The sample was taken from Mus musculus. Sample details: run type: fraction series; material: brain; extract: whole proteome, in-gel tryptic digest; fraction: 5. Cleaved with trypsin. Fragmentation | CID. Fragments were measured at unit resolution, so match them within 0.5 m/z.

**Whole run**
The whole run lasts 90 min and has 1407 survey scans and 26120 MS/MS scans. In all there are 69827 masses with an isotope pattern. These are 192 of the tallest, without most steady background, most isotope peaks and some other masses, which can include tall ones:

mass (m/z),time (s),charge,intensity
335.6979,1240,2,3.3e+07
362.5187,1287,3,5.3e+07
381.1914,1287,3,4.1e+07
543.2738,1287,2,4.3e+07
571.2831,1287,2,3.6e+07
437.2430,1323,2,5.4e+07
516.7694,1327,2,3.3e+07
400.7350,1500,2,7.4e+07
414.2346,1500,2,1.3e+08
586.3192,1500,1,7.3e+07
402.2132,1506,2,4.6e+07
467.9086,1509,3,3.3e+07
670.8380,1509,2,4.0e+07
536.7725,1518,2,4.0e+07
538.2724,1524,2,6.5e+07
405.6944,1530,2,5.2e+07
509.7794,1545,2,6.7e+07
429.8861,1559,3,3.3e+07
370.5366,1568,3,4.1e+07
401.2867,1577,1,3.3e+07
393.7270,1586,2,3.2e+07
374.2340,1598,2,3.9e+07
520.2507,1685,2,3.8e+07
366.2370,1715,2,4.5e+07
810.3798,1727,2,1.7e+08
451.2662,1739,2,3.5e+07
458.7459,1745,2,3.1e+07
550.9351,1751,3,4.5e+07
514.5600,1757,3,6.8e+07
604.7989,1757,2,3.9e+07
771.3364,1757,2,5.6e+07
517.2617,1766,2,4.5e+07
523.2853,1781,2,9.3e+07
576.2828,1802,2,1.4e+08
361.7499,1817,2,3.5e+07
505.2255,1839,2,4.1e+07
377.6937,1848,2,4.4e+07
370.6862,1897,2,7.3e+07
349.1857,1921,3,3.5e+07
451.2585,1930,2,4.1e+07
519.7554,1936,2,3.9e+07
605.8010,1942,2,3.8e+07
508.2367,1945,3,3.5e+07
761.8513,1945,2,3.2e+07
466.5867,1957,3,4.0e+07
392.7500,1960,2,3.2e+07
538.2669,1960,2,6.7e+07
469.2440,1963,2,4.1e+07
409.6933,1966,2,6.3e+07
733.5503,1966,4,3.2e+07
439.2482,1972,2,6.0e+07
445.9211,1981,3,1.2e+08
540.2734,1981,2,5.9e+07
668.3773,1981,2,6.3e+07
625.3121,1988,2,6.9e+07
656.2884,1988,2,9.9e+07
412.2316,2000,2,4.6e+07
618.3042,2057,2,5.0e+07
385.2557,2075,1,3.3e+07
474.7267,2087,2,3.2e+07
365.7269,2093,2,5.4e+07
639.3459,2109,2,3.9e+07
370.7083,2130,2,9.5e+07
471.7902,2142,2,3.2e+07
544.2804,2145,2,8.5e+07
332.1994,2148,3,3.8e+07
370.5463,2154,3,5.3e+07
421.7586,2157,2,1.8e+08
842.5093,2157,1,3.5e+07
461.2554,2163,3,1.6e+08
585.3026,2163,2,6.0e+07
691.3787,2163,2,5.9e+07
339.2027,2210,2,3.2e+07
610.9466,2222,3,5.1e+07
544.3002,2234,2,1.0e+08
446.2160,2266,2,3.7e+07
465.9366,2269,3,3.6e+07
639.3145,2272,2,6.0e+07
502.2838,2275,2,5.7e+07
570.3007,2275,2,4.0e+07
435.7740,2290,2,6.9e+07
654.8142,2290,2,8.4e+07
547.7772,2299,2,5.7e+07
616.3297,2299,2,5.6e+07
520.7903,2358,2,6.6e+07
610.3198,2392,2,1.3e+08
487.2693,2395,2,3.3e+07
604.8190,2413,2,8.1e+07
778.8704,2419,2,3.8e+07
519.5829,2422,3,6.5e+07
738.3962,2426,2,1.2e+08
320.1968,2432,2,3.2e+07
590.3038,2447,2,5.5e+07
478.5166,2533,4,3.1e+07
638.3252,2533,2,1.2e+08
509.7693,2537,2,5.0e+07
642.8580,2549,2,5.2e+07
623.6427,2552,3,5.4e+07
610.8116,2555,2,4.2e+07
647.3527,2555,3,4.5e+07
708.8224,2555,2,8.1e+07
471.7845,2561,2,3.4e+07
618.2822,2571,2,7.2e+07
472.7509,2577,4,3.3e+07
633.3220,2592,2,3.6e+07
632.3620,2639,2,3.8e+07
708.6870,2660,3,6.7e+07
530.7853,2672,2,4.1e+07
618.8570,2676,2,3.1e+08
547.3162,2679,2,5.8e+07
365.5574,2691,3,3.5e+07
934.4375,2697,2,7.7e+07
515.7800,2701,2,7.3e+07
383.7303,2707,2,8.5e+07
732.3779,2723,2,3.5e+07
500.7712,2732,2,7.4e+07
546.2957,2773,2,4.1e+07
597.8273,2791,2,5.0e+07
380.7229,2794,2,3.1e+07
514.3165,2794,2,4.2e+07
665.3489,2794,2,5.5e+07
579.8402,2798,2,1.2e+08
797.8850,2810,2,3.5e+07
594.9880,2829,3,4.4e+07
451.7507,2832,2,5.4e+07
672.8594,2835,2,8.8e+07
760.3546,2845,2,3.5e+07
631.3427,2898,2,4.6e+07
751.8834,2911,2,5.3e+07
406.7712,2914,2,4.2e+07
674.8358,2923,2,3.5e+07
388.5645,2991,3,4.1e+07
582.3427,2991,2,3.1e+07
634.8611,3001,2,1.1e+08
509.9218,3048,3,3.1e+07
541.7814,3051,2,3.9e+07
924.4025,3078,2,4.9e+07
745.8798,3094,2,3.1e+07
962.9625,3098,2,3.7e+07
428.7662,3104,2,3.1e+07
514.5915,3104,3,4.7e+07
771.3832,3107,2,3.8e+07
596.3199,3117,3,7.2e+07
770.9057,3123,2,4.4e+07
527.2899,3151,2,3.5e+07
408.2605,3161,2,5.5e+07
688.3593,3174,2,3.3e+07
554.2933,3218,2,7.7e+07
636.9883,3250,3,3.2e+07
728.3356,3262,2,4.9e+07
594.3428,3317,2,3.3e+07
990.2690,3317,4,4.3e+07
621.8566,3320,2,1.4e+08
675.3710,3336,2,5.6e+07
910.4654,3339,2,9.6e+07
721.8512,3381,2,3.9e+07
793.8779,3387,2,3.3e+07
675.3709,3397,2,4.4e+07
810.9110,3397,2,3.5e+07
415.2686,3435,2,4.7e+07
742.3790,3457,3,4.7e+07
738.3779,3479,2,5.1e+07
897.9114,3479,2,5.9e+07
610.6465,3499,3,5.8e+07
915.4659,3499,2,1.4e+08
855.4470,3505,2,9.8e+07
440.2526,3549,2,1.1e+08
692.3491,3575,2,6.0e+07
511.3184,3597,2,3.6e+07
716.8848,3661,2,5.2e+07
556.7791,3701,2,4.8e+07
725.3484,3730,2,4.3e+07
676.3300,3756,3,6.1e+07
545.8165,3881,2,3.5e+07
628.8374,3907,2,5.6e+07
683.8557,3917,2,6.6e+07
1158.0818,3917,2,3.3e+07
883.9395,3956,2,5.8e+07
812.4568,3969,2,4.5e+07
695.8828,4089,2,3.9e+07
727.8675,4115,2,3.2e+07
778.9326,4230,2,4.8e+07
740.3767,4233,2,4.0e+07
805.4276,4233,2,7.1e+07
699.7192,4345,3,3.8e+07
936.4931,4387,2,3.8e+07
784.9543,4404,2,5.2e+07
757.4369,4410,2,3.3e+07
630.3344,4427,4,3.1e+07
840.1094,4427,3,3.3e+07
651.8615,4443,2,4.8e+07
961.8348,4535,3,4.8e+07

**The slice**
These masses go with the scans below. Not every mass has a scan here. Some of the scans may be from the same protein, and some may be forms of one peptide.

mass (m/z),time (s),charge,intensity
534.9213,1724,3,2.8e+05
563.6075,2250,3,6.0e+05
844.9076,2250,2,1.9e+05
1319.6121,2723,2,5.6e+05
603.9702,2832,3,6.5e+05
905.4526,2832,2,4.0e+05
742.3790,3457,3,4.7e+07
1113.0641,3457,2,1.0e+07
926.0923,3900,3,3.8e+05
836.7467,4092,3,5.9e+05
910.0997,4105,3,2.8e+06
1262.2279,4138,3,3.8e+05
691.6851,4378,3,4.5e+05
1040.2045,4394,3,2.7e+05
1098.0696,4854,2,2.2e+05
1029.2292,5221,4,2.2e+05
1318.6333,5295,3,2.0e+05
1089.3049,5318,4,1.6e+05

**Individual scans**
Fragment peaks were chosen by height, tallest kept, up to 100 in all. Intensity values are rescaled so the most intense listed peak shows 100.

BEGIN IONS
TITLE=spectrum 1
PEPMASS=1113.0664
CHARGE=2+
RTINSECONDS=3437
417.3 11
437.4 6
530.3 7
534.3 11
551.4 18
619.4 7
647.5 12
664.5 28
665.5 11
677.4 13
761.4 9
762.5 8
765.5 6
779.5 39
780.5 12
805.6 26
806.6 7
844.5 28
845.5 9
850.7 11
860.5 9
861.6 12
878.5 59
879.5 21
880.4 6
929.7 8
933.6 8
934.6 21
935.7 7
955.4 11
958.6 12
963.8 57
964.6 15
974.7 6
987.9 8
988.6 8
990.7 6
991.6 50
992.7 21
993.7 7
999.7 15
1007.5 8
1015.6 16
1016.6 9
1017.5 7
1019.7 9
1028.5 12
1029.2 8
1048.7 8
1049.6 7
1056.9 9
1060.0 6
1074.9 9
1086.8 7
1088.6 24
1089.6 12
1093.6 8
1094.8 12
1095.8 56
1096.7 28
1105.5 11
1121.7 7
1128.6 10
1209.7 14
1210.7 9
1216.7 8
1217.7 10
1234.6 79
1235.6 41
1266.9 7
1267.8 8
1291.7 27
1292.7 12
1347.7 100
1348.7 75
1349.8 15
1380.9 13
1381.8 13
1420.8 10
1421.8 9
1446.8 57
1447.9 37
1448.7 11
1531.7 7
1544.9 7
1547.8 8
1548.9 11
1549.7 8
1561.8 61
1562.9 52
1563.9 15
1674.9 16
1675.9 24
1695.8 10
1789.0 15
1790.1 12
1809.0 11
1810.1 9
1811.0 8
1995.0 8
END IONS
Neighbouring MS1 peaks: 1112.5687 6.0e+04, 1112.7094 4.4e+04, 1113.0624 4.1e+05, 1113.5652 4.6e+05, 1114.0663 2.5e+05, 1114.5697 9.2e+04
Ranked matches:
1. ILHAELQQYLGNPQESLDR isolated at M+1 (confidence 0.70)
2. ILHAELQQ(+0.98)YLGNPQESLDR (confidence 0.15)
3. anything else (confidence 0.15)
A deamidated peptide is hard to tell from a heavier isotope of the unmodified one.
What each peak is, assuming the first: y5 619.4, y7 +PQ 844.5, y8 +N 958.6, y9 +G 1015.6, y10 +L 1128.6, y11 +Y 1291.7, y13 +QQ 1547.8, y17++ 999.7, b6 677.4, b7 +Q 805.6, b8 +Q 933.6, b9 +Y 1096.7, b10 +L 1209.7, b11 +G 1266.9, b12 +N 1380.9, y13-H2O++ 765.5, y17-H2O++ 990.7, b4-H2O 417.3, b7 M+1 806.6, y7 M+1 845.5, y9 M+1 1016.6, b10 M+1 1210.7, y11 M+1 1292.7, b12 M+1 1381.8

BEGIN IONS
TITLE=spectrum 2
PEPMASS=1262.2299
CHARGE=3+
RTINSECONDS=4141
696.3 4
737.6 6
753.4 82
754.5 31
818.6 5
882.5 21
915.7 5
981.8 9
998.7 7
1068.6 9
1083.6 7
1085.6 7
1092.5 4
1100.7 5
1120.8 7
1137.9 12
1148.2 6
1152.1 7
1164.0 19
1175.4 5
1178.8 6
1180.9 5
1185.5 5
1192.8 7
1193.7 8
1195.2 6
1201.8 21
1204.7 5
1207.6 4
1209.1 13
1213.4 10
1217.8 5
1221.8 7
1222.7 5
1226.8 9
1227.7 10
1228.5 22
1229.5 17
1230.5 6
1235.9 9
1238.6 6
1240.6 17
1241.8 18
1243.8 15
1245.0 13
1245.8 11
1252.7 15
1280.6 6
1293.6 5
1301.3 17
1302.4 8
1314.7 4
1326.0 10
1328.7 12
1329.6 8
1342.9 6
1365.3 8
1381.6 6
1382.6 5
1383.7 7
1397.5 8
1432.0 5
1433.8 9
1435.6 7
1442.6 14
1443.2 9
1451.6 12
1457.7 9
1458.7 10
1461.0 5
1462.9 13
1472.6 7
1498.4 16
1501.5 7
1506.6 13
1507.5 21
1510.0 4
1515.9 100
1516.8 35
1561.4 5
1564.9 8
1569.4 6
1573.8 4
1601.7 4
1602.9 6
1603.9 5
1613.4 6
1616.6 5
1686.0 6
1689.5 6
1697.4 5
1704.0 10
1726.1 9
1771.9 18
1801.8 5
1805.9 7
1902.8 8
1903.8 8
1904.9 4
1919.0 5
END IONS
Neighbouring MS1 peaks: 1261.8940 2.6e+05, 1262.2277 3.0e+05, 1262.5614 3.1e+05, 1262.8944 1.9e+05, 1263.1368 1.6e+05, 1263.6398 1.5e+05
Ranked matches:
1. SLESHWSSWEVEGSWDQ(+0.98)GWQEPSSVEPPPEGTR isolated at M+1 (confidence 0.60)
2. SLESHWSSWEVEGSWDQGWQ(+0.98)EPSSVEPPPEGTR isolated at M+1 (confidence 0.20)
3. SLESHWSSWEVEGSWDQGWQEPSSVEPPPEGTR isolated at M+2 (confidence 0.10)
A deamidated peptide is hard to tell from a heavier isotope of the unmodified one.
What each peak is, assuming the first: y7 753.4, y8 +E 882.5, y10 +SV 1068.6, y12 +PS 1252.7, y21++ 1164.0, y22++ +E 1228.5, y25++ +WEV 1435.6, b11 1328.7, b12 +E 1457.7, b14 +GS 1601.7, b16 +WD 1902.8, b19++ +Q(+0.98)GW 1137.9, b25++ 1451.6, b26++ +E 1515.9, b27++ +P 1564.9, b28++ +P 1613.4, b25-H2O++ 1442.6, a14 1573.8, y7 M+1 754.5, b11 M+1 1329.6, b16 M+1 1903.8

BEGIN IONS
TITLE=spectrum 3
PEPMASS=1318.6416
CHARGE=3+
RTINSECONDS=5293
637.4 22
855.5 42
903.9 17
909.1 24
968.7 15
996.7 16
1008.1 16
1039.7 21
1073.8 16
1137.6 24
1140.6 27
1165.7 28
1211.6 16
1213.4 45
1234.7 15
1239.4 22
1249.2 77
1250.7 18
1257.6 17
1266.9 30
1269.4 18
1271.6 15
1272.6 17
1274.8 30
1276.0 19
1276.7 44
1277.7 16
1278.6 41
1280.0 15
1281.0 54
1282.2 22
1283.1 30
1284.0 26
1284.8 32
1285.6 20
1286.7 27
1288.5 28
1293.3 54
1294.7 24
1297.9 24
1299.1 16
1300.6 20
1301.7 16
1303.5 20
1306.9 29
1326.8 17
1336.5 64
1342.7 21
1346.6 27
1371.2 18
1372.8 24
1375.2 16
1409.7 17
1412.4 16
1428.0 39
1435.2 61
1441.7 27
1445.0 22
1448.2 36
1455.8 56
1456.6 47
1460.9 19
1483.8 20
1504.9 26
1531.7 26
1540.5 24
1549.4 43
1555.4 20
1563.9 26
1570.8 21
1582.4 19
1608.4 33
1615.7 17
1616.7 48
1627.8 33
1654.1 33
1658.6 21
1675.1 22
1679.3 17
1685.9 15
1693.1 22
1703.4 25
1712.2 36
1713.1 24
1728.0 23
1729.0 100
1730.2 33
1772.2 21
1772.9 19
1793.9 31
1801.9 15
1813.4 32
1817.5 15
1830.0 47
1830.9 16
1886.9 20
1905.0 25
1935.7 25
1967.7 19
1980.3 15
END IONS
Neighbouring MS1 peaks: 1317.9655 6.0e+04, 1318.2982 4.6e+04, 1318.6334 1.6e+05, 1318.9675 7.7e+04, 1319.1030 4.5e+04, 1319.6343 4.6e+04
Ranked matches:
1. APLDVPESPKPFSQIQAVFAGSDDPFATALSMSEMDR isolated at M+2 (confidence 0.90)
What each peak is: y5 637.4, y7 +SM 855.5, y8 +L 968.7, y9 +A 1039.7, y10 +T 1140.6, y11 +A 1211.6, y13 +PF 1455.8, y14 +D 1570.8, y15 +D 1685.9, y16 +S 1772.9, y17 +G 1830.0, y32++ 1729.0, b12 1278.6, b17++ 903.9, b18 +V 1905.0, b24++ 1249.2, b25++ +P 1297.9, b26++ +F 1371.2, b30++ 1549.4, b32++ +SM 1658.6, b30-H2O++ 1540.5, b33-H2O++ 1693.1, y13 M+1 1456.6, y17 M+1 1830.9

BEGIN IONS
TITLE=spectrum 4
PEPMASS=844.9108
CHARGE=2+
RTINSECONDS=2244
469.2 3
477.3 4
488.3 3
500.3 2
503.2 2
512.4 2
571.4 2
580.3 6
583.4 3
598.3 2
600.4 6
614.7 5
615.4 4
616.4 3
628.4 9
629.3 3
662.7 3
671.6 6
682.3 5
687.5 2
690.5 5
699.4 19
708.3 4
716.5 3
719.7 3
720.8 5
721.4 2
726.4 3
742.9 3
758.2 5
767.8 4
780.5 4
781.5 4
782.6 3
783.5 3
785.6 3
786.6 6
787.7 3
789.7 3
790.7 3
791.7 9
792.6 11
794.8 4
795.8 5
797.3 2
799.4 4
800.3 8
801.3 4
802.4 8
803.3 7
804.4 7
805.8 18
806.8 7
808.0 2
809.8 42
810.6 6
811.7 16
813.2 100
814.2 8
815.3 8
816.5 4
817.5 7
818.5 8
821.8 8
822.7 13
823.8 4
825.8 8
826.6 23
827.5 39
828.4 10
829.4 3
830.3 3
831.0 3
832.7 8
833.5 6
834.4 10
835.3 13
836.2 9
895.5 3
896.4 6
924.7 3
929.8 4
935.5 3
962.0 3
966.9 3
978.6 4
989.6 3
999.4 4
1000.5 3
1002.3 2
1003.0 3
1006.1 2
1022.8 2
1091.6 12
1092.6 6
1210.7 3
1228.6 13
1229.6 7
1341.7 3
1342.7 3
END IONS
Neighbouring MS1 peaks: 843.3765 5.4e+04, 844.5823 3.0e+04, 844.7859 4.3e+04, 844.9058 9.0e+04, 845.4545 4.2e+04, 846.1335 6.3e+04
Ranked matches:
1. TM(+15.99)VLHC(+57.02)QLSAEEVR (confidence 0.90)
What each peak is: y6 690.5, y9 +C(+57.02)QL 1091.6, y10 +H 1228.6, y11 +L 1341.7, b5 598.3, b8 +C(+57.02)QL 999.4, b5-H2O 580.3, b8 M+1 1000.5, y9 M+1 1092.6, y10 M+1 1229.6

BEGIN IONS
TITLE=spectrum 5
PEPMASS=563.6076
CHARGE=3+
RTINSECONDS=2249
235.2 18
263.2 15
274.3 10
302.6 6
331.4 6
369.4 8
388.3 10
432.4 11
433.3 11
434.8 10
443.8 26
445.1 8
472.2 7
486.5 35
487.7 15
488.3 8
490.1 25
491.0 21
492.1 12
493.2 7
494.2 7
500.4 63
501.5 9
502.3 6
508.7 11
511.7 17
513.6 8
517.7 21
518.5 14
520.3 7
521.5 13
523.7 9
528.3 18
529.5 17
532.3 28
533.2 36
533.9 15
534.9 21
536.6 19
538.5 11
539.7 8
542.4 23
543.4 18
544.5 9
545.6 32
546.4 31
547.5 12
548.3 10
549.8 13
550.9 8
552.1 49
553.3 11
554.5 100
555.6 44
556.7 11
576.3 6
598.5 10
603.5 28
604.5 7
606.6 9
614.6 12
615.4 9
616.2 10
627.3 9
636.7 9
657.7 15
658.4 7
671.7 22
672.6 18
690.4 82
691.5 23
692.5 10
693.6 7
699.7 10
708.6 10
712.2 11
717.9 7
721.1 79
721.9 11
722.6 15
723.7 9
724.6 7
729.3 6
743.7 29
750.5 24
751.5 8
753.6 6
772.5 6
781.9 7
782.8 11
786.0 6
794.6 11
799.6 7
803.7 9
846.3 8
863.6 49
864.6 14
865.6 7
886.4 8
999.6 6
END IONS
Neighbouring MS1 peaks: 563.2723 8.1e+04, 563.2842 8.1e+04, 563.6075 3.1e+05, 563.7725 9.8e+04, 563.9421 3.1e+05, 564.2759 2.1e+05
The same neutral mass as scan 4, in a different charge state and at about the same time. The peaks in common include that scan's b5, b8 and y6.
Ranked matches:
1. TM(+15.99)VLHC(+57.02)QLSAEEVR (confidence 0.99)
What each peak is: y2 +VR 274.3, y4 +EE 532.3, y5 +A 603.5, y6 +S 690.4, y12++ 721.1, y13++ +M(+15.99) 794.6, b5 598.5, b7 +C(+57.02)Q 886.4, b7++ 443.8, b8 +L 999.6, b8++ 500.4, b12++ 708.6, y5 M+1 604.5, y6 M+1 691.5

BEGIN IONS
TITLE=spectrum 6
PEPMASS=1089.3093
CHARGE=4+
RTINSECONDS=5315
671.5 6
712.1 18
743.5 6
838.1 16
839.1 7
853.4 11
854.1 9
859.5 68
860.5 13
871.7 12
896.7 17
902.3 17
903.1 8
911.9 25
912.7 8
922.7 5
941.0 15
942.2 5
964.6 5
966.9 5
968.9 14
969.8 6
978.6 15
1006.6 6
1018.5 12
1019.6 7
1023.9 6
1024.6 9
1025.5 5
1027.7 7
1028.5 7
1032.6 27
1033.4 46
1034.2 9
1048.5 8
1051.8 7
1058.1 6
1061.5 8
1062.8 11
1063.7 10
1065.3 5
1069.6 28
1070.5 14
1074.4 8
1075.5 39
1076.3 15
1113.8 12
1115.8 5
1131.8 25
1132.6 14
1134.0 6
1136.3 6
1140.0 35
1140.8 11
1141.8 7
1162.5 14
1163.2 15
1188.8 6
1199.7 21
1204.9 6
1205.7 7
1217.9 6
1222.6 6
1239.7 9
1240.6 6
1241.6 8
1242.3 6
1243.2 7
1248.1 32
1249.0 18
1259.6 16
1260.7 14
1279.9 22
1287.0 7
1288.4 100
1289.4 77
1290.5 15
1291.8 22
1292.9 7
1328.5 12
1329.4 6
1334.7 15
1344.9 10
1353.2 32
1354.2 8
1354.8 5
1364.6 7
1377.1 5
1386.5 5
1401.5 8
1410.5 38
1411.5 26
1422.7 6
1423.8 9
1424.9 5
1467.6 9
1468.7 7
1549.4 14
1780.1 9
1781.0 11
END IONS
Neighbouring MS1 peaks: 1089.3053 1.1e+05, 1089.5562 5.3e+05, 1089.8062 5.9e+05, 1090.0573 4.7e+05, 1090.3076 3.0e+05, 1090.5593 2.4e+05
Ranked matches:
1. LLQQMEQFIQYLDEPTVNTQIFPHVTHGFLDTNPAIR (confidence 0.99)
What each peak is: y15++ 838.1, y20++ 1140.0, y22++ +TV 1239.7, y23++ +P 1288.4, y23+++ 859.5, y24+++ +E 902.3, y25++ +D 1410.5, y28+++ +QYL 1075.5, y32+++ 1248.1, b6 743.5, b8 +QF 1018.5, b9 +I 1131.8, b10 +Q 1259.6, y9-H2O 1028.5, y11-H2O 1222.6, y13-NH3 1423.8, b10-H2O 1241.6, b7-H2O or y23-H2O+++ 853.4, b8 M+1 1019.6, b9 M+1 1132.6, b10 M+1 1260.7, y13-NH3 M+1 1424.9

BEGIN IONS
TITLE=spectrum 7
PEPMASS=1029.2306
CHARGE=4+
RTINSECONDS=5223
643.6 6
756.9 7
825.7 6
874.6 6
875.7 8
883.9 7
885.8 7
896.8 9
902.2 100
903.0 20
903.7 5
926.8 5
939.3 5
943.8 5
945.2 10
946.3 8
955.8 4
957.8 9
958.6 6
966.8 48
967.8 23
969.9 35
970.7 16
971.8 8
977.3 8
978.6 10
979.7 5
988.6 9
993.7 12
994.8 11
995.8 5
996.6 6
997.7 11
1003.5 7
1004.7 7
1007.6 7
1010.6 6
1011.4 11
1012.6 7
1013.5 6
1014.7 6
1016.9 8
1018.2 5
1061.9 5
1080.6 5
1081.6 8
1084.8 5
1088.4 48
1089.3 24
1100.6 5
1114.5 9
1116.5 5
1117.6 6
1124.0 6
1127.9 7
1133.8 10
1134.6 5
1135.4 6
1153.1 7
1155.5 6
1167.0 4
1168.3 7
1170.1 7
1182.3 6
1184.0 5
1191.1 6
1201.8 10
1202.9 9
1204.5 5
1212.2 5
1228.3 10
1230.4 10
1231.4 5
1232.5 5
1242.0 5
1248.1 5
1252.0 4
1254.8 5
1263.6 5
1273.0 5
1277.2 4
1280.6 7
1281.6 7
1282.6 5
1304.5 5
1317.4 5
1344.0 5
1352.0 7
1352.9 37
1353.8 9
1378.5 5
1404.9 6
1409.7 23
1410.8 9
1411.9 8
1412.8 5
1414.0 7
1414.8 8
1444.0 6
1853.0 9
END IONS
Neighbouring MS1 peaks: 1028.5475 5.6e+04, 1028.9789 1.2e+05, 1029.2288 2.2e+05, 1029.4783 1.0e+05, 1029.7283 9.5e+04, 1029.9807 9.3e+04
Ranked matches:
1. LGLFQNAEMEFEPFGNLDQPDLYYEYYPHVYPGR isolated at M+2 (confidence 0.30)
2. LGLFQNAEMEFEPFGN(+0.98)LDQPDLYYEYYPHVYPGR isolated at M+1 (confidence 0.20)
3. LGLFQN(+0.98)AEMEFEPFGNLDQPDLYYEYYPHVYPGR isolated at M+1 (confidence 0.20)
4. LGLFQNAEMEFEPFGNLDQ(+0.98)PDLYYEYYPHVYPGR isolated at M+1 (confidence 0.10)
5. anything else (confidence 0.20)
A deamidated peptide is hard to tell from a heavier isotope of the unmodified one.
What each peak is, assuming the first: y8 988.6, y15++ 966.8, y17++ +DQ 1088.4, y19++ +NL 1201.8, y20++ +G 1230.4, y22+++ +PF 902.2, y30+++ 1228.3, b12 1409.7, b17++ 969.9, b10 or y9-H2O 1133.8, b12 M+1 1410.8

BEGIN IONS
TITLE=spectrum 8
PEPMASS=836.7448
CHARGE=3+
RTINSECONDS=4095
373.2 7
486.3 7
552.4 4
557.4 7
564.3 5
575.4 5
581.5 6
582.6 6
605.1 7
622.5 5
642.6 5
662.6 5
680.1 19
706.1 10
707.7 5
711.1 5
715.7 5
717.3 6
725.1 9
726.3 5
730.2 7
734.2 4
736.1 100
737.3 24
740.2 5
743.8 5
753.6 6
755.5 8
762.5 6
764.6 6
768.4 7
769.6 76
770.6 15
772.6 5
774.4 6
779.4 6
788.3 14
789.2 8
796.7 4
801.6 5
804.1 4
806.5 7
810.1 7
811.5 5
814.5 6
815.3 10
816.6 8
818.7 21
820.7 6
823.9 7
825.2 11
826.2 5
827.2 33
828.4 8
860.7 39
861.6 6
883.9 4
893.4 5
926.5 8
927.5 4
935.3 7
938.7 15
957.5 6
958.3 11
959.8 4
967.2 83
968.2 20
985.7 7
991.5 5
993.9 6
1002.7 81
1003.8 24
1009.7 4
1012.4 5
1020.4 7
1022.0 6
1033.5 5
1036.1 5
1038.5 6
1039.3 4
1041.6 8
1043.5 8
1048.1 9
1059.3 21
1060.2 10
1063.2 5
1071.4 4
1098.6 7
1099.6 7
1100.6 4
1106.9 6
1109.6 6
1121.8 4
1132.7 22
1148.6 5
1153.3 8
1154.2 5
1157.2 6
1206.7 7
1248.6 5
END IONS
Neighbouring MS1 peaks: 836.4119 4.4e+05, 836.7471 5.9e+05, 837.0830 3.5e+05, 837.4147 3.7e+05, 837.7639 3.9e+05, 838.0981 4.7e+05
Ranked matches:
1. ENFLAGRPPELGQGDMDVASYLK isolated at M+1 (confidence 0.65)
2. ENFLAGRPPELGQ(+0.98)GDMDVASYLK (confidence 0.20)
3. anything else (confidence 0.15)
A deamidated peptide is hard to tell from a heavier isotope of the unmodified one.
What each peak is, assuming the first: y5 581.5, y8 +MDV 926.5, y9 +D 1041.6, y10 +G 1098.6, y16++ 860.7, y17++ +R 938.7, y18++ +G 967.2, y19++ +A 1002.7, y20++ +L 1059.3, y21++ +F 1132.7, b5 575.4, b7 +GR 788.3, b14-H2O++ 725.1, b7 M+1 789.2, y8 M+1 927.5

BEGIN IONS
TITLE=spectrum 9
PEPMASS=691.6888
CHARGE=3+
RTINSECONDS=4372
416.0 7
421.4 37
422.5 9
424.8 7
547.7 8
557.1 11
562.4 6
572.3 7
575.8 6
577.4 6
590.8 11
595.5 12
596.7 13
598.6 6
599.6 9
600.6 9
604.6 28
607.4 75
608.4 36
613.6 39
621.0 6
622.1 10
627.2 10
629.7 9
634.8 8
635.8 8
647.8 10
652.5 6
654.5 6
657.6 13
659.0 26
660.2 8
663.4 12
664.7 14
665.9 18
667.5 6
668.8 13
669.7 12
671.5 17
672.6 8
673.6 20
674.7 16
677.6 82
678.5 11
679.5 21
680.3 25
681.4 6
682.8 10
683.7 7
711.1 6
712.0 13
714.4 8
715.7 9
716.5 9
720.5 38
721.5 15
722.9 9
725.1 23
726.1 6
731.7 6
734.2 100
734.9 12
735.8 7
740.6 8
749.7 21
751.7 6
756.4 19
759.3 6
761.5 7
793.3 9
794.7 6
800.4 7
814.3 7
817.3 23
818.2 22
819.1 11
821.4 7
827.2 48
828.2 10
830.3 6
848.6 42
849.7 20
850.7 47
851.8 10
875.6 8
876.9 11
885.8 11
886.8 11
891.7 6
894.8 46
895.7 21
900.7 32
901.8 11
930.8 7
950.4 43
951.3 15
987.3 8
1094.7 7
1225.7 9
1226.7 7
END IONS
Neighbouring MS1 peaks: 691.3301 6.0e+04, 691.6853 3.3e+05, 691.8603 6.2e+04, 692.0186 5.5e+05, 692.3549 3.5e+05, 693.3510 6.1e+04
Ranked matches:
1. N(+0.98)GLPTSHTTDSLQLWFVR (confidence 0.90)
What each peak is: y3 +FVR 421.4, y4 +W 607.4, y5 +L 720.5, y6 +Q 848.6, y6++ 424.8, y15++ 894.8, b11++ 557.1, b12 +L 1225.7, b12++ 613.6, b13++ +Q 677.6, b14++ +L 734.2, b15++ +W 827.2, b16++ +F 900.7, b17++ +V 950.4, y3 M+1 422.5, y4 M+1 608.4, y5 M+1 721.5, y6 M+1 849.7, b12 M+1 1226.7

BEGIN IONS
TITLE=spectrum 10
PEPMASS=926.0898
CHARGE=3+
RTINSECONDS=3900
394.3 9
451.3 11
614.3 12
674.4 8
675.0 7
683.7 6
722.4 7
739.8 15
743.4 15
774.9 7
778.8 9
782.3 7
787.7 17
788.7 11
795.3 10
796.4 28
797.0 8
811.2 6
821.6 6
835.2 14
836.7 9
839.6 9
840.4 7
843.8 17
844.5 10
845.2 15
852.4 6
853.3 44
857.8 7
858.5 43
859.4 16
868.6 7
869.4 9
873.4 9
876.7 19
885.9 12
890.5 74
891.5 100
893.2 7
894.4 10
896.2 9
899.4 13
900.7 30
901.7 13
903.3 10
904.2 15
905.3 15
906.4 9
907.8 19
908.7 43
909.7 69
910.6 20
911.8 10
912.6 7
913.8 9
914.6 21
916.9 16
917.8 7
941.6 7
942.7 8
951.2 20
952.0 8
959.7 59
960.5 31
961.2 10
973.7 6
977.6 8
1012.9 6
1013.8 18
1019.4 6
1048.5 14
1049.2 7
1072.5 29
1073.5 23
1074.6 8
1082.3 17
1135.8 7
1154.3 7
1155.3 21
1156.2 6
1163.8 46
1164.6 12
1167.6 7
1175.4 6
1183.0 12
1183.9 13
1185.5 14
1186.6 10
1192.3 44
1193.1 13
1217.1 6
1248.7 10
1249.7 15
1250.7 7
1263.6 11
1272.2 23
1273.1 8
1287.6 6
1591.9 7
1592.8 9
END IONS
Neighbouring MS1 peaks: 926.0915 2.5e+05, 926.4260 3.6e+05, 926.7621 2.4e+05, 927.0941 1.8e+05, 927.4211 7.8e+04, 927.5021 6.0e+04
Ranked matches:
1. HVTSNASDSESSYLILITDEYGC(+57.02)SK (confidence 0.99)
What each peak is: y3 +C(+57.02)SK 394.3, y4 +G 451.3, y5 +Y 614.3, y6 +E 743.4, y7 +D 858.5, y8 +T 959.7, y9 +I 1072.5, b9 899.4, b13++ 683.7, b15 +LI 1591.9, b15++ 796.4, b16++ +L 853.3, b17++ +I 909.7, b20++ +TDE 1082.3, b21++ +Y 1163.8, b22++ +G 1192.3, b23++ +C(+57.02) 1272.2, y8-H2O 941.6, b13-H2O++ 674.4, b17-H2O++ 900.7, b18-H2O++ 951.2, y7 M+1 859.4, y8 M+1 960.5, y9 M+1 1073.5

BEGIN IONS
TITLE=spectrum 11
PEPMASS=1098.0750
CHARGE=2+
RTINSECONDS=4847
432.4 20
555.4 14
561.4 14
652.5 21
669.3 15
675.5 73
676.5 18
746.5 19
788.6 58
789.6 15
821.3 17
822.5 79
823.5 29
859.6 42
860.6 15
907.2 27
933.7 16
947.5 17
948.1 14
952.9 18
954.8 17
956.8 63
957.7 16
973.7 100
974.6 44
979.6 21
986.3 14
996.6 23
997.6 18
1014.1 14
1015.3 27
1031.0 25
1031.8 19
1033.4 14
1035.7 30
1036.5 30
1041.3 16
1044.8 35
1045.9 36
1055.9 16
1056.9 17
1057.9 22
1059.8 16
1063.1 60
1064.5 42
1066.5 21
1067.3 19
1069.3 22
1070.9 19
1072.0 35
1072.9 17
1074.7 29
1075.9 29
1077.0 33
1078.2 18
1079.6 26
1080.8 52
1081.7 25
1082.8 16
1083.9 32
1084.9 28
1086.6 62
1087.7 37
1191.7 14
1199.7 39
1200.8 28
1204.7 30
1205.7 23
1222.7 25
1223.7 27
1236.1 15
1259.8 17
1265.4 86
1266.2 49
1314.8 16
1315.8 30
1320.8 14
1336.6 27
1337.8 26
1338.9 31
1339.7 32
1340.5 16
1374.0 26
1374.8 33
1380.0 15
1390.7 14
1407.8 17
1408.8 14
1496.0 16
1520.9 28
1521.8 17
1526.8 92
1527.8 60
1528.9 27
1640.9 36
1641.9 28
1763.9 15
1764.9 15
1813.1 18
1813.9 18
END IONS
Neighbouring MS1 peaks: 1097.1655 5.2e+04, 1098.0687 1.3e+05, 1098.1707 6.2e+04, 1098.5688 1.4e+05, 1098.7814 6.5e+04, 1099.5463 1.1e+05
Ranked matches: none found

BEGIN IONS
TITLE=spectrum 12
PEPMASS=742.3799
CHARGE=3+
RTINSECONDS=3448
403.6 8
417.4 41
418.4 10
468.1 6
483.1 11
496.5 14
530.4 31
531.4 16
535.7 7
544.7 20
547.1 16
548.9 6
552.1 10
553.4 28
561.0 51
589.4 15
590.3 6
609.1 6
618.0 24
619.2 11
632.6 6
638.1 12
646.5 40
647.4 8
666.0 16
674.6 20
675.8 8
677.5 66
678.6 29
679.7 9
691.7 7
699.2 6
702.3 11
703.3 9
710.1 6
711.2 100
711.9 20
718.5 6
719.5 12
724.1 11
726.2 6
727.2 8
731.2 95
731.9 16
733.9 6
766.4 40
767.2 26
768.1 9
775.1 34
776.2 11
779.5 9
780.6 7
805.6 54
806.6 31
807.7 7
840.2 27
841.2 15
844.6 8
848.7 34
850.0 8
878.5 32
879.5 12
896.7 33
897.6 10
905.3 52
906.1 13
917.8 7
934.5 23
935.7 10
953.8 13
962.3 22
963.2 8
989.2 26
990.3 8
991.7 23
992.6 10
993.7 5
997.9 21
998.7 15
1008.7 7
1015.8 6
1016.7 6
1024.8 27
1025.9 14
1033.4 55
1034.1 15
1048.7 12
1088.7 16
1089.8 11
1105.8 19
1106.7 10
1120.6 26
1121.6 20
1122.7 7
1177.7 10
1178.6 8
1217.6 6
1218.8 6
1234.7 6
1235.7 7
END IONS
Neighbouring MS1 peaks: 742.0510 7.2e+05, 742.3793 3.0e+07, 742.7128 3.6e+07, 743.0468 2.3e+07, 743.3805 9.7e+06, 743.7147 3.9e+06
Ranked matches:
1. ILHAELQ(+0.98)QYLGNPQESLDR (confidence 0.25)
2. ILHAELQQ(+0.98)YLGNPQESLDR (confidence 0.15)
3. ILHAELQQYLGN(+0.98)PQESLDR (confidence 0.05)
4. anything else (confidence 0.55)
Same sequence; the site is what is uncertain.
What each peak is, assuming the first: y7 844.6, y11++ 646.5, y13++ +Q(+0.98)Q 775.1, b6 677.5, b8 +Q(+0.98)Q 934.5, b6 M+1 678.6, b8 M+1 935.7

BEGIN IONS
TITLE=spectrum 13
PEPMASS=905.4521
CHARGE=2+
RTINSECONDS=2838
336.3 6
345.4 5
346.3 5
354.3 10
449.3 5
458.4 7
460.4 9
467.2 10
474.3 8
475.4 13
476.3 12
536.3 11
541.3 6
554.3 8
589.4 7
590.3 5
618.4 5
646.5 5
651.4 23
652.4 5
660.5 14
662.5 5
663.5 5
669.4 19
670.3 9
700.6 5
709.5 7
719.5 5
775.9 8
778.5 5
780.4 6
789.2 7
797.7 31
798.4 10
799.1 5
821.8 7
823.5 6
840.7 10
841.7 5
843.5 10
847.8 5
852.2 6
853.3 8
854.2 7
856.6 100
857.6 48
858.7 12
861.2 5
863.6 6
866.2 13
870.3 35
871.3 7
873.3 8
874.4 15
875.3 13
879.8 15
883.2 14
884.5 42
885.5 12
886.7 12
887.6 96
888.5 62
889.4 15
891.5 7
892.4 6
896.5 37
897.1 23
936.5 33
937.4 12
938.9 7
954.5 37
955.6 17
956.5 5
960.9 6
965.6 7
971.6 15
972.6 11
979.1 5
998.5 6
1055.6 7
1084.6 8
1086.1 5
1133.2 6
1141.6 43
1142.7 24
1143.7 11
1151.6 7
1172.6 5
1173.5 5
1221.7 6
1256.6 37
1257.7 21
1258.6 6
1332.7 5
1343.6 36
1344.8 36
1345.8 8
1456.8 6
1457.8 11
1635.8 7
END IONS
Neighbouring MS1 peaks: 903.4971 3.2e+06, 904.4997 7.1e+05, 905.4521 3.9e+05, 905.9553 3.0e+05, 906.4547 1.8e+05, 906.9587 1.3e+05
Ranked matches:
1. ESHLSN(+0.98)GLDPVAETAIR (confidence 0.99)
What each peak is: y4 460.4, y5 +E 589.4, y6 +A 660.5, y8 +PV 856.6, y9 +D 971.6, y10 +L 1084.6, y11 +G 1141.6, y12 +N(+0.98) 1256.6, y13 +S 1343.6, y14 +L 1456.8, y15++ +H 797.7, b3 +ESH 354.3, b4 +L 467.2, b5 +S 554.3, b6 +N(+0.98) 669.4, b9 +GLD 954.5, b12 +PVA 1221.7, b16 1635.8, b3-H2O 336.3, b4-H2O 449.3, b5-H2O 536.3, b6-H2O 651.4, b7-NH3 709.5, b9-H2O 936.5, b13-H2O 1332.7, precursor-H2O++ 896.5, b6 M+1 670.3, y8 M+1 857.6, b9 M+1 955.6, y9 M+1 972.6, y11 M+1 1142.7, y12 M+1 1257.7, y13 M+1 1344.8

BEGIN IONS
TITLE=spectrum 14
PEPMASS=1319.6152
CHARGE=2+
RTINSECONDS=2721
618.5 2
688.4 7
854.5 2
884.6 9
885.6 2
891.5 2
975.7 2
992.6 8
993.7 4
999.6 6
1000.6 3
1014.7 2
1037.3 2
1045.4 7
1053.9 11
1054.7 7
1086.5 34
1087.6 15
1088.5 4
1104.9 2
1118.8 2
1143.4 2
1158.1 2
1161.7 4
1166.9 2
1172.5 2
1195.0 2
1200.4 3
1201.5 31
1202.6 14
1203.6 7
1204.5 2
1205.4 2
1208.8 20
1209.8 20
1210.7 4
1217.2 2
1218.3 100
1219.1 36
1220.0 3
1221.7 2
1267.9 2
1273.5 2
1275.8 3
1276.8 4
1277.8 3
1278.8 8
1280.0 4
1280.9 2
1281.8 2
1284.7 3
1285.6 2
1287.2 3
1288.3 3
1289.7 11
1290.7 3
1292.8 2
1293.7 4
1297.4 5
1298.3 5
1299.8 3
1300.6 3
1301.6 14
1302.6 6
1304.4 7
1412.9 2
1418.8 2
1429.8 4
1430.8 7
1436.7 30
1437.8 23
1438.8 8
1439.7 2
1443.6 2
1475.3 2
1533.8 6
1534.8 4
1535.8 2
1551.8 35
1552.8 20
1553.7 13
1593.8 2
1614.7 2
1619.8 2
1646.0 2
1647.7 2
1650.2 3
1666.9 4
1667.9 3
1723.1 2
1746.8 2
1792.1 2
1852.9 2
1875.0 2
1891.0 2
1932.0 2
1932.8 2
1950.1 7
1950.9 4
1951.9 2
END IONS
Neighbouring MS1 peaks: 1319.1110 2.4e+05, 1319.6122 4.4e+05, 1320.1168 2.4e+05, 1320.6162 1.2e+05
Ranked matches:
1. SDISERPSVDDVESETGSTGALETR isolated at M+1 (confidence 0.99)
What each peak is: y9 891.5, y10 +T 992.6, y12 +SE 1208.8, y14 +VE 1436.7, y15 +D 1551.8, y16 +D 1666.9, y18 +SV 1852.9, y20++ +RP 1053.9, y22++ +SE 1161.7, y23++ +I 1218.3, y24++ +D 1275.8, b6 688.4, b10 1086.5, b11 +D 1201.5, b13 +VE 1429.8, b16 +SET 1746.8, y14-H2O 1418.8, y15-H2O 1533.8, y19-H2O 1932.0, y10 M+1 993.7, b10 M+1 1087.6, b11 M+1 1202.6, y14 M+1 1437.8, y15 M+1 1552.8, y16 M+1 1667.9

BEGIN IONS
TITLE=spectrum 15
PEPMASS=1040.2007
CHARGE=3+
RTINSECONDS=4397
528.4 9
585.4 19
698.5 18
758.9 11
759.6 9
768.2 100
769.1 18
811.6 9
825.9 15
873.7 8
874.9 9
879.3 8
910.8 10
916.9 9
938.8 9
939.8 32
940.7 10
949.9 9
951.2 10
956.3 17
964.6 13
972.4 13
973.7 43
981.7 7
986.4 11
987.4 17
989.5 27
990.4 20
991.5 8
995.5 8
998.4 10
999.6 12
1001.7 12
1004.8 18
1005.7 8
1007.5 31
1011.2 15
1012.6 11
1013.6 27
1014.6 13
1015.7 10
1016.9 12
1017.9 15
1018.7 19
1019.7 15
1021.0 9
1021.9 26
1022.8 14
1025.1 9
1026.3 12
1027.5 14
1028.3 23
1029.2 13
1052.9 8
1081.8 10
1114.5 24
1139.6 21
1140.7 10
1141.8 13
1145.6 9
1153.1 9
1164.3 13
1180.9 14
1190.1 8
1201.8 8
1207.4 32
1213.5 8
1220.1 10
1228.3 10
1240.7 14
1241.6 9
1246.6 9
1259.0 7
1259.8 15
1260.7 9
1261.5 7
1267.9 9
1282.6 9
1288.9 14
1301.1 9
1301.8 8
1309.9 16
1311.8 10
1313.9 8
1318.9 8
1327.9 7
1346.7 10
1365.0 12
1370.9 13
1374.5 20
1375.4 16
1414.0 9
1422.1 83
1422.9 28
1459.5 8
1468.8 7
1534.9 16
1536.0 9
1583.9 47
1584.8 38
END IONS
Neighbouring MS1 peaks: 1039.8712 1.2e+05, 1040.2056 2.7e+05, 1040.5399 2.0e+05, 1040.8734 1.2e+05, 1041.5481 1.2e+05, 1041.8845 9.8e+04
Ranked matches:
1. AEGLGNYSVHLVEVDPQ(+0.98)GLSLQLLGHDTR (confidence 0.70)
2. AEGLGN(+0.98)YSVHLVEVDPQGLSLQLLGHDTR (confidence 0.05)
3. AEGLGNYSVHLVEVDPQGLSLQ(+0.98)LLGHDTR (confidence 0.05)
4. anything else (confidence 0.20)
Same sequence; the site is what is uncertain.
What each peak is, assuming the first: y4 528.4, y5 +G 585.4, y6 +L 698.5, y7 +L 811.6, y8 +Q 939.8, y9 +L 1052.9, y10 +S 1139.6, y12 +GL 1309.9, y14++ +PQ(+0.98) 768.2, y15++ +D 825.9, y21++ 1164.3, y22++ +S 1207.4, y27+++ 973.7, b11 1141.8, b12 +V 1240.7, b14 +EV 1468.8, b15 +D 1583.9, b24++ 1267.9, b26++ +GH 1365.0, b27++ +D 1422.1, b9-H2O 873.7, b19-H2O++ 981.7, b24-H2O++ 1259.0, y8 M+1 940.7, y10 M+1 1140.7, b12 M+1 1241.6, b15 M+1 1584.8

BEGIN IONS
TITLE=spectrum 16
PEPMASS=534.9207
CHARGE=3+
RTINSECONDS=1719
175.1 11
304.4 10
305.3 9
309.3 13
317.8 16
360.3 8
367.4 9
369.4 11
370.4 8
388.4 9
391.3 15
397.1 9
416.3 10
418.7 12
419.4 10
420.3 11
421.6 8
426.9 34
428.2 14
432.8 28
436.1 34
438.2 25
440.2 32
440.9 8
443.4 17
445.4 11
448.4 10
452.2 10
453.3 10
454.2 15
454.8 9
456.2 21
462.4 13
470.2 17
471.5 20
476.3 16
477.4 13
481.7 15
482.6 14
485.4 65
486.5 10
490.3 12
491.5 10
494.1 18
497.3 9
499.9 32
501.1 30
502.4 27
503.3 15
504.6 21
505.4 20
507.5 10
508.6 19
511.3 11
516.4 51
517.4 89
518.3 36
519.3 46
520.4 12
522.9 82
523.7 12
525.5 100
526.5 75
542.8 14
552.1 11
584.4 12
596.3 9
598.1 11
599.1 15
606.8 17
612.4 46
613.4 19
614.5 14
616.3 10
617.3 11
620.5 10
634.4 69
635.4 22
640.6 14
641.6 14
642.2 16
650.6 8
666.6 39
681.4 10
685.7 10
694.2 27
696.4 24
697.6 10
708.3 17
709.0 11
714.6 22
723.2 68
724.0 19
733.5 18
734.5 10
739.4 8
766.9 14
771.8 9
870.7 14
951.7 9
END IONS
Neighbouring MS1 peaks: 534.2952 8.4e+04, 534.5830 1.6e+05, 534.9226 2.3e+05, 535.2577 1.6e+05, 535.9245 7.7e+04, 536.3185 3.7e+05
Ranked matches:
1. ASISHVTC(+71.04)VDQSER (confidence 0.90)
What each peak is: y1 +R 175.1, y3 +SE 391.3, y4 +Q 519.3, y5 +D 634.4, y6 +V 733.5, y7++ +C(+71.04) 454.2, y11++ 666.6, y12++ +I 723.2, b7 696.4, b8++ +C(+71.04) 436.1, b9++ +V 485.4, b10++ +D 542.8, b11++ +Q 606.8, b12++ +S 650.6, b8-H2O++ 426.9, y4 M+1 520.4, y5 M+1 635.4, b7 M+1 697.6, y6 M+1 734.5

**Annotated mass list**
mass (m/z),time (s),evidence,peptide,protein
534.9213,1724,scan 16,ASISHVTC(+71.04)VDQSER,C2cd2l
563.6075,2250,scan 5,TM(+15.99)VLHC(+57.02)QLSAEEVR,C2cd2l
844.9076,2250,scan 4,TM(+15.99)VLHC(+57.02)QLSAEEVR,C2cd2l
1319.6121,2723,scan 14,SDISERPSVDDVESETGSTGALETR isolated at M+1,C2cd2l
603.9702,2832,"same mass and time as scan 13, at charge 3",ESHLSN(+0.98)GLDPVAETAIR,C2cd2l
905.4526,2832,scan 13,ESHLSN(+0.98)GLDPVAETAIR,C2cd2l
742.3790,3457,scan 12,ILHAELQ(+0.98)QYLGNPQESLDR (only a guess),"Trappc12, if the peptide is right"
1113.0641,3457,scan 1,ILHAELQQYLGNPQESLDR isolated at M+1 (uncertain),Trappc12
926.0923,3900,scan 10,HVTSNASDSESSYLILITDEYGC(+57.02)SK,Dlg1
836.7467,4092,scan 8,ENFLAGRPPELGQGDMDVASYLK isolated at M+1 (uncertain),Fcsk
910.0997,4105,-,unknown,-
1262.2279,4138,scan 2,SLESHWSSWEVEGSWDQ(+0.98)GWQEPSSVEPPPEGTR isolated at M+1 (uncertain),Scyl1
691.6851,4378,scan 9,N(+0.98)GLPTSHTTDSLQLWFVR,Trappc12
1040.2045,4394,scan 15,AEGLGNYSVHLVEVDPQ(+0.98)GLSLQLLGHDTR (site uncertain),Fcsk
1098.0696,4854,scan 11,unknown,-
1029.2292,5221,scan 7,LGLFQNAEMEFEPFGNLDQPDLYYEYYPHVYPGR isolated at M+2 (only a guess),"Trappc12, if the peptide is right"
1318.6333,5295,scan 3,APLDVPESPKPFSQIQAVFAGSDDPFATALSMSEMDR isolated at M+2,Trappc12
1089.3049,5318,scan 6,LLQQMEQFIQYLDEPTVNTQIFPHVTHGFLDTNPAIR,Scyl1

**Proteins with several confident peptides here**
- Scans 1, 3 and 9: 3 peptides of Trafficking protein particle complex subunit 12 (Trappc12, Q8K2L8). These scans cover residues 331-367, 476-493 and 544-562 of its 797 residues. Scans 7 and 12 may belong here too.
- Scans 2 and 6: 2 peptides of N-terminal kinase-like protein (Scyl1, Q9EQC5). These scans cover residues 369-405 and 684-716 of its 806 residues.
- Scans 4, 5, 13, 14 and 16: 4 peptides of Phospholipid transfer protein C2CD2L (C2cd2l, Q80X80). These scans cover residues 135-162, 498-514 and 606-630 of its 706 residues.
- Scans 8 and 15: 2 peptides of L-fucose kinase (Fcsk, Q7TMC8). These scans cover residues 279-301 and 1050-1078 of its 1090 residues.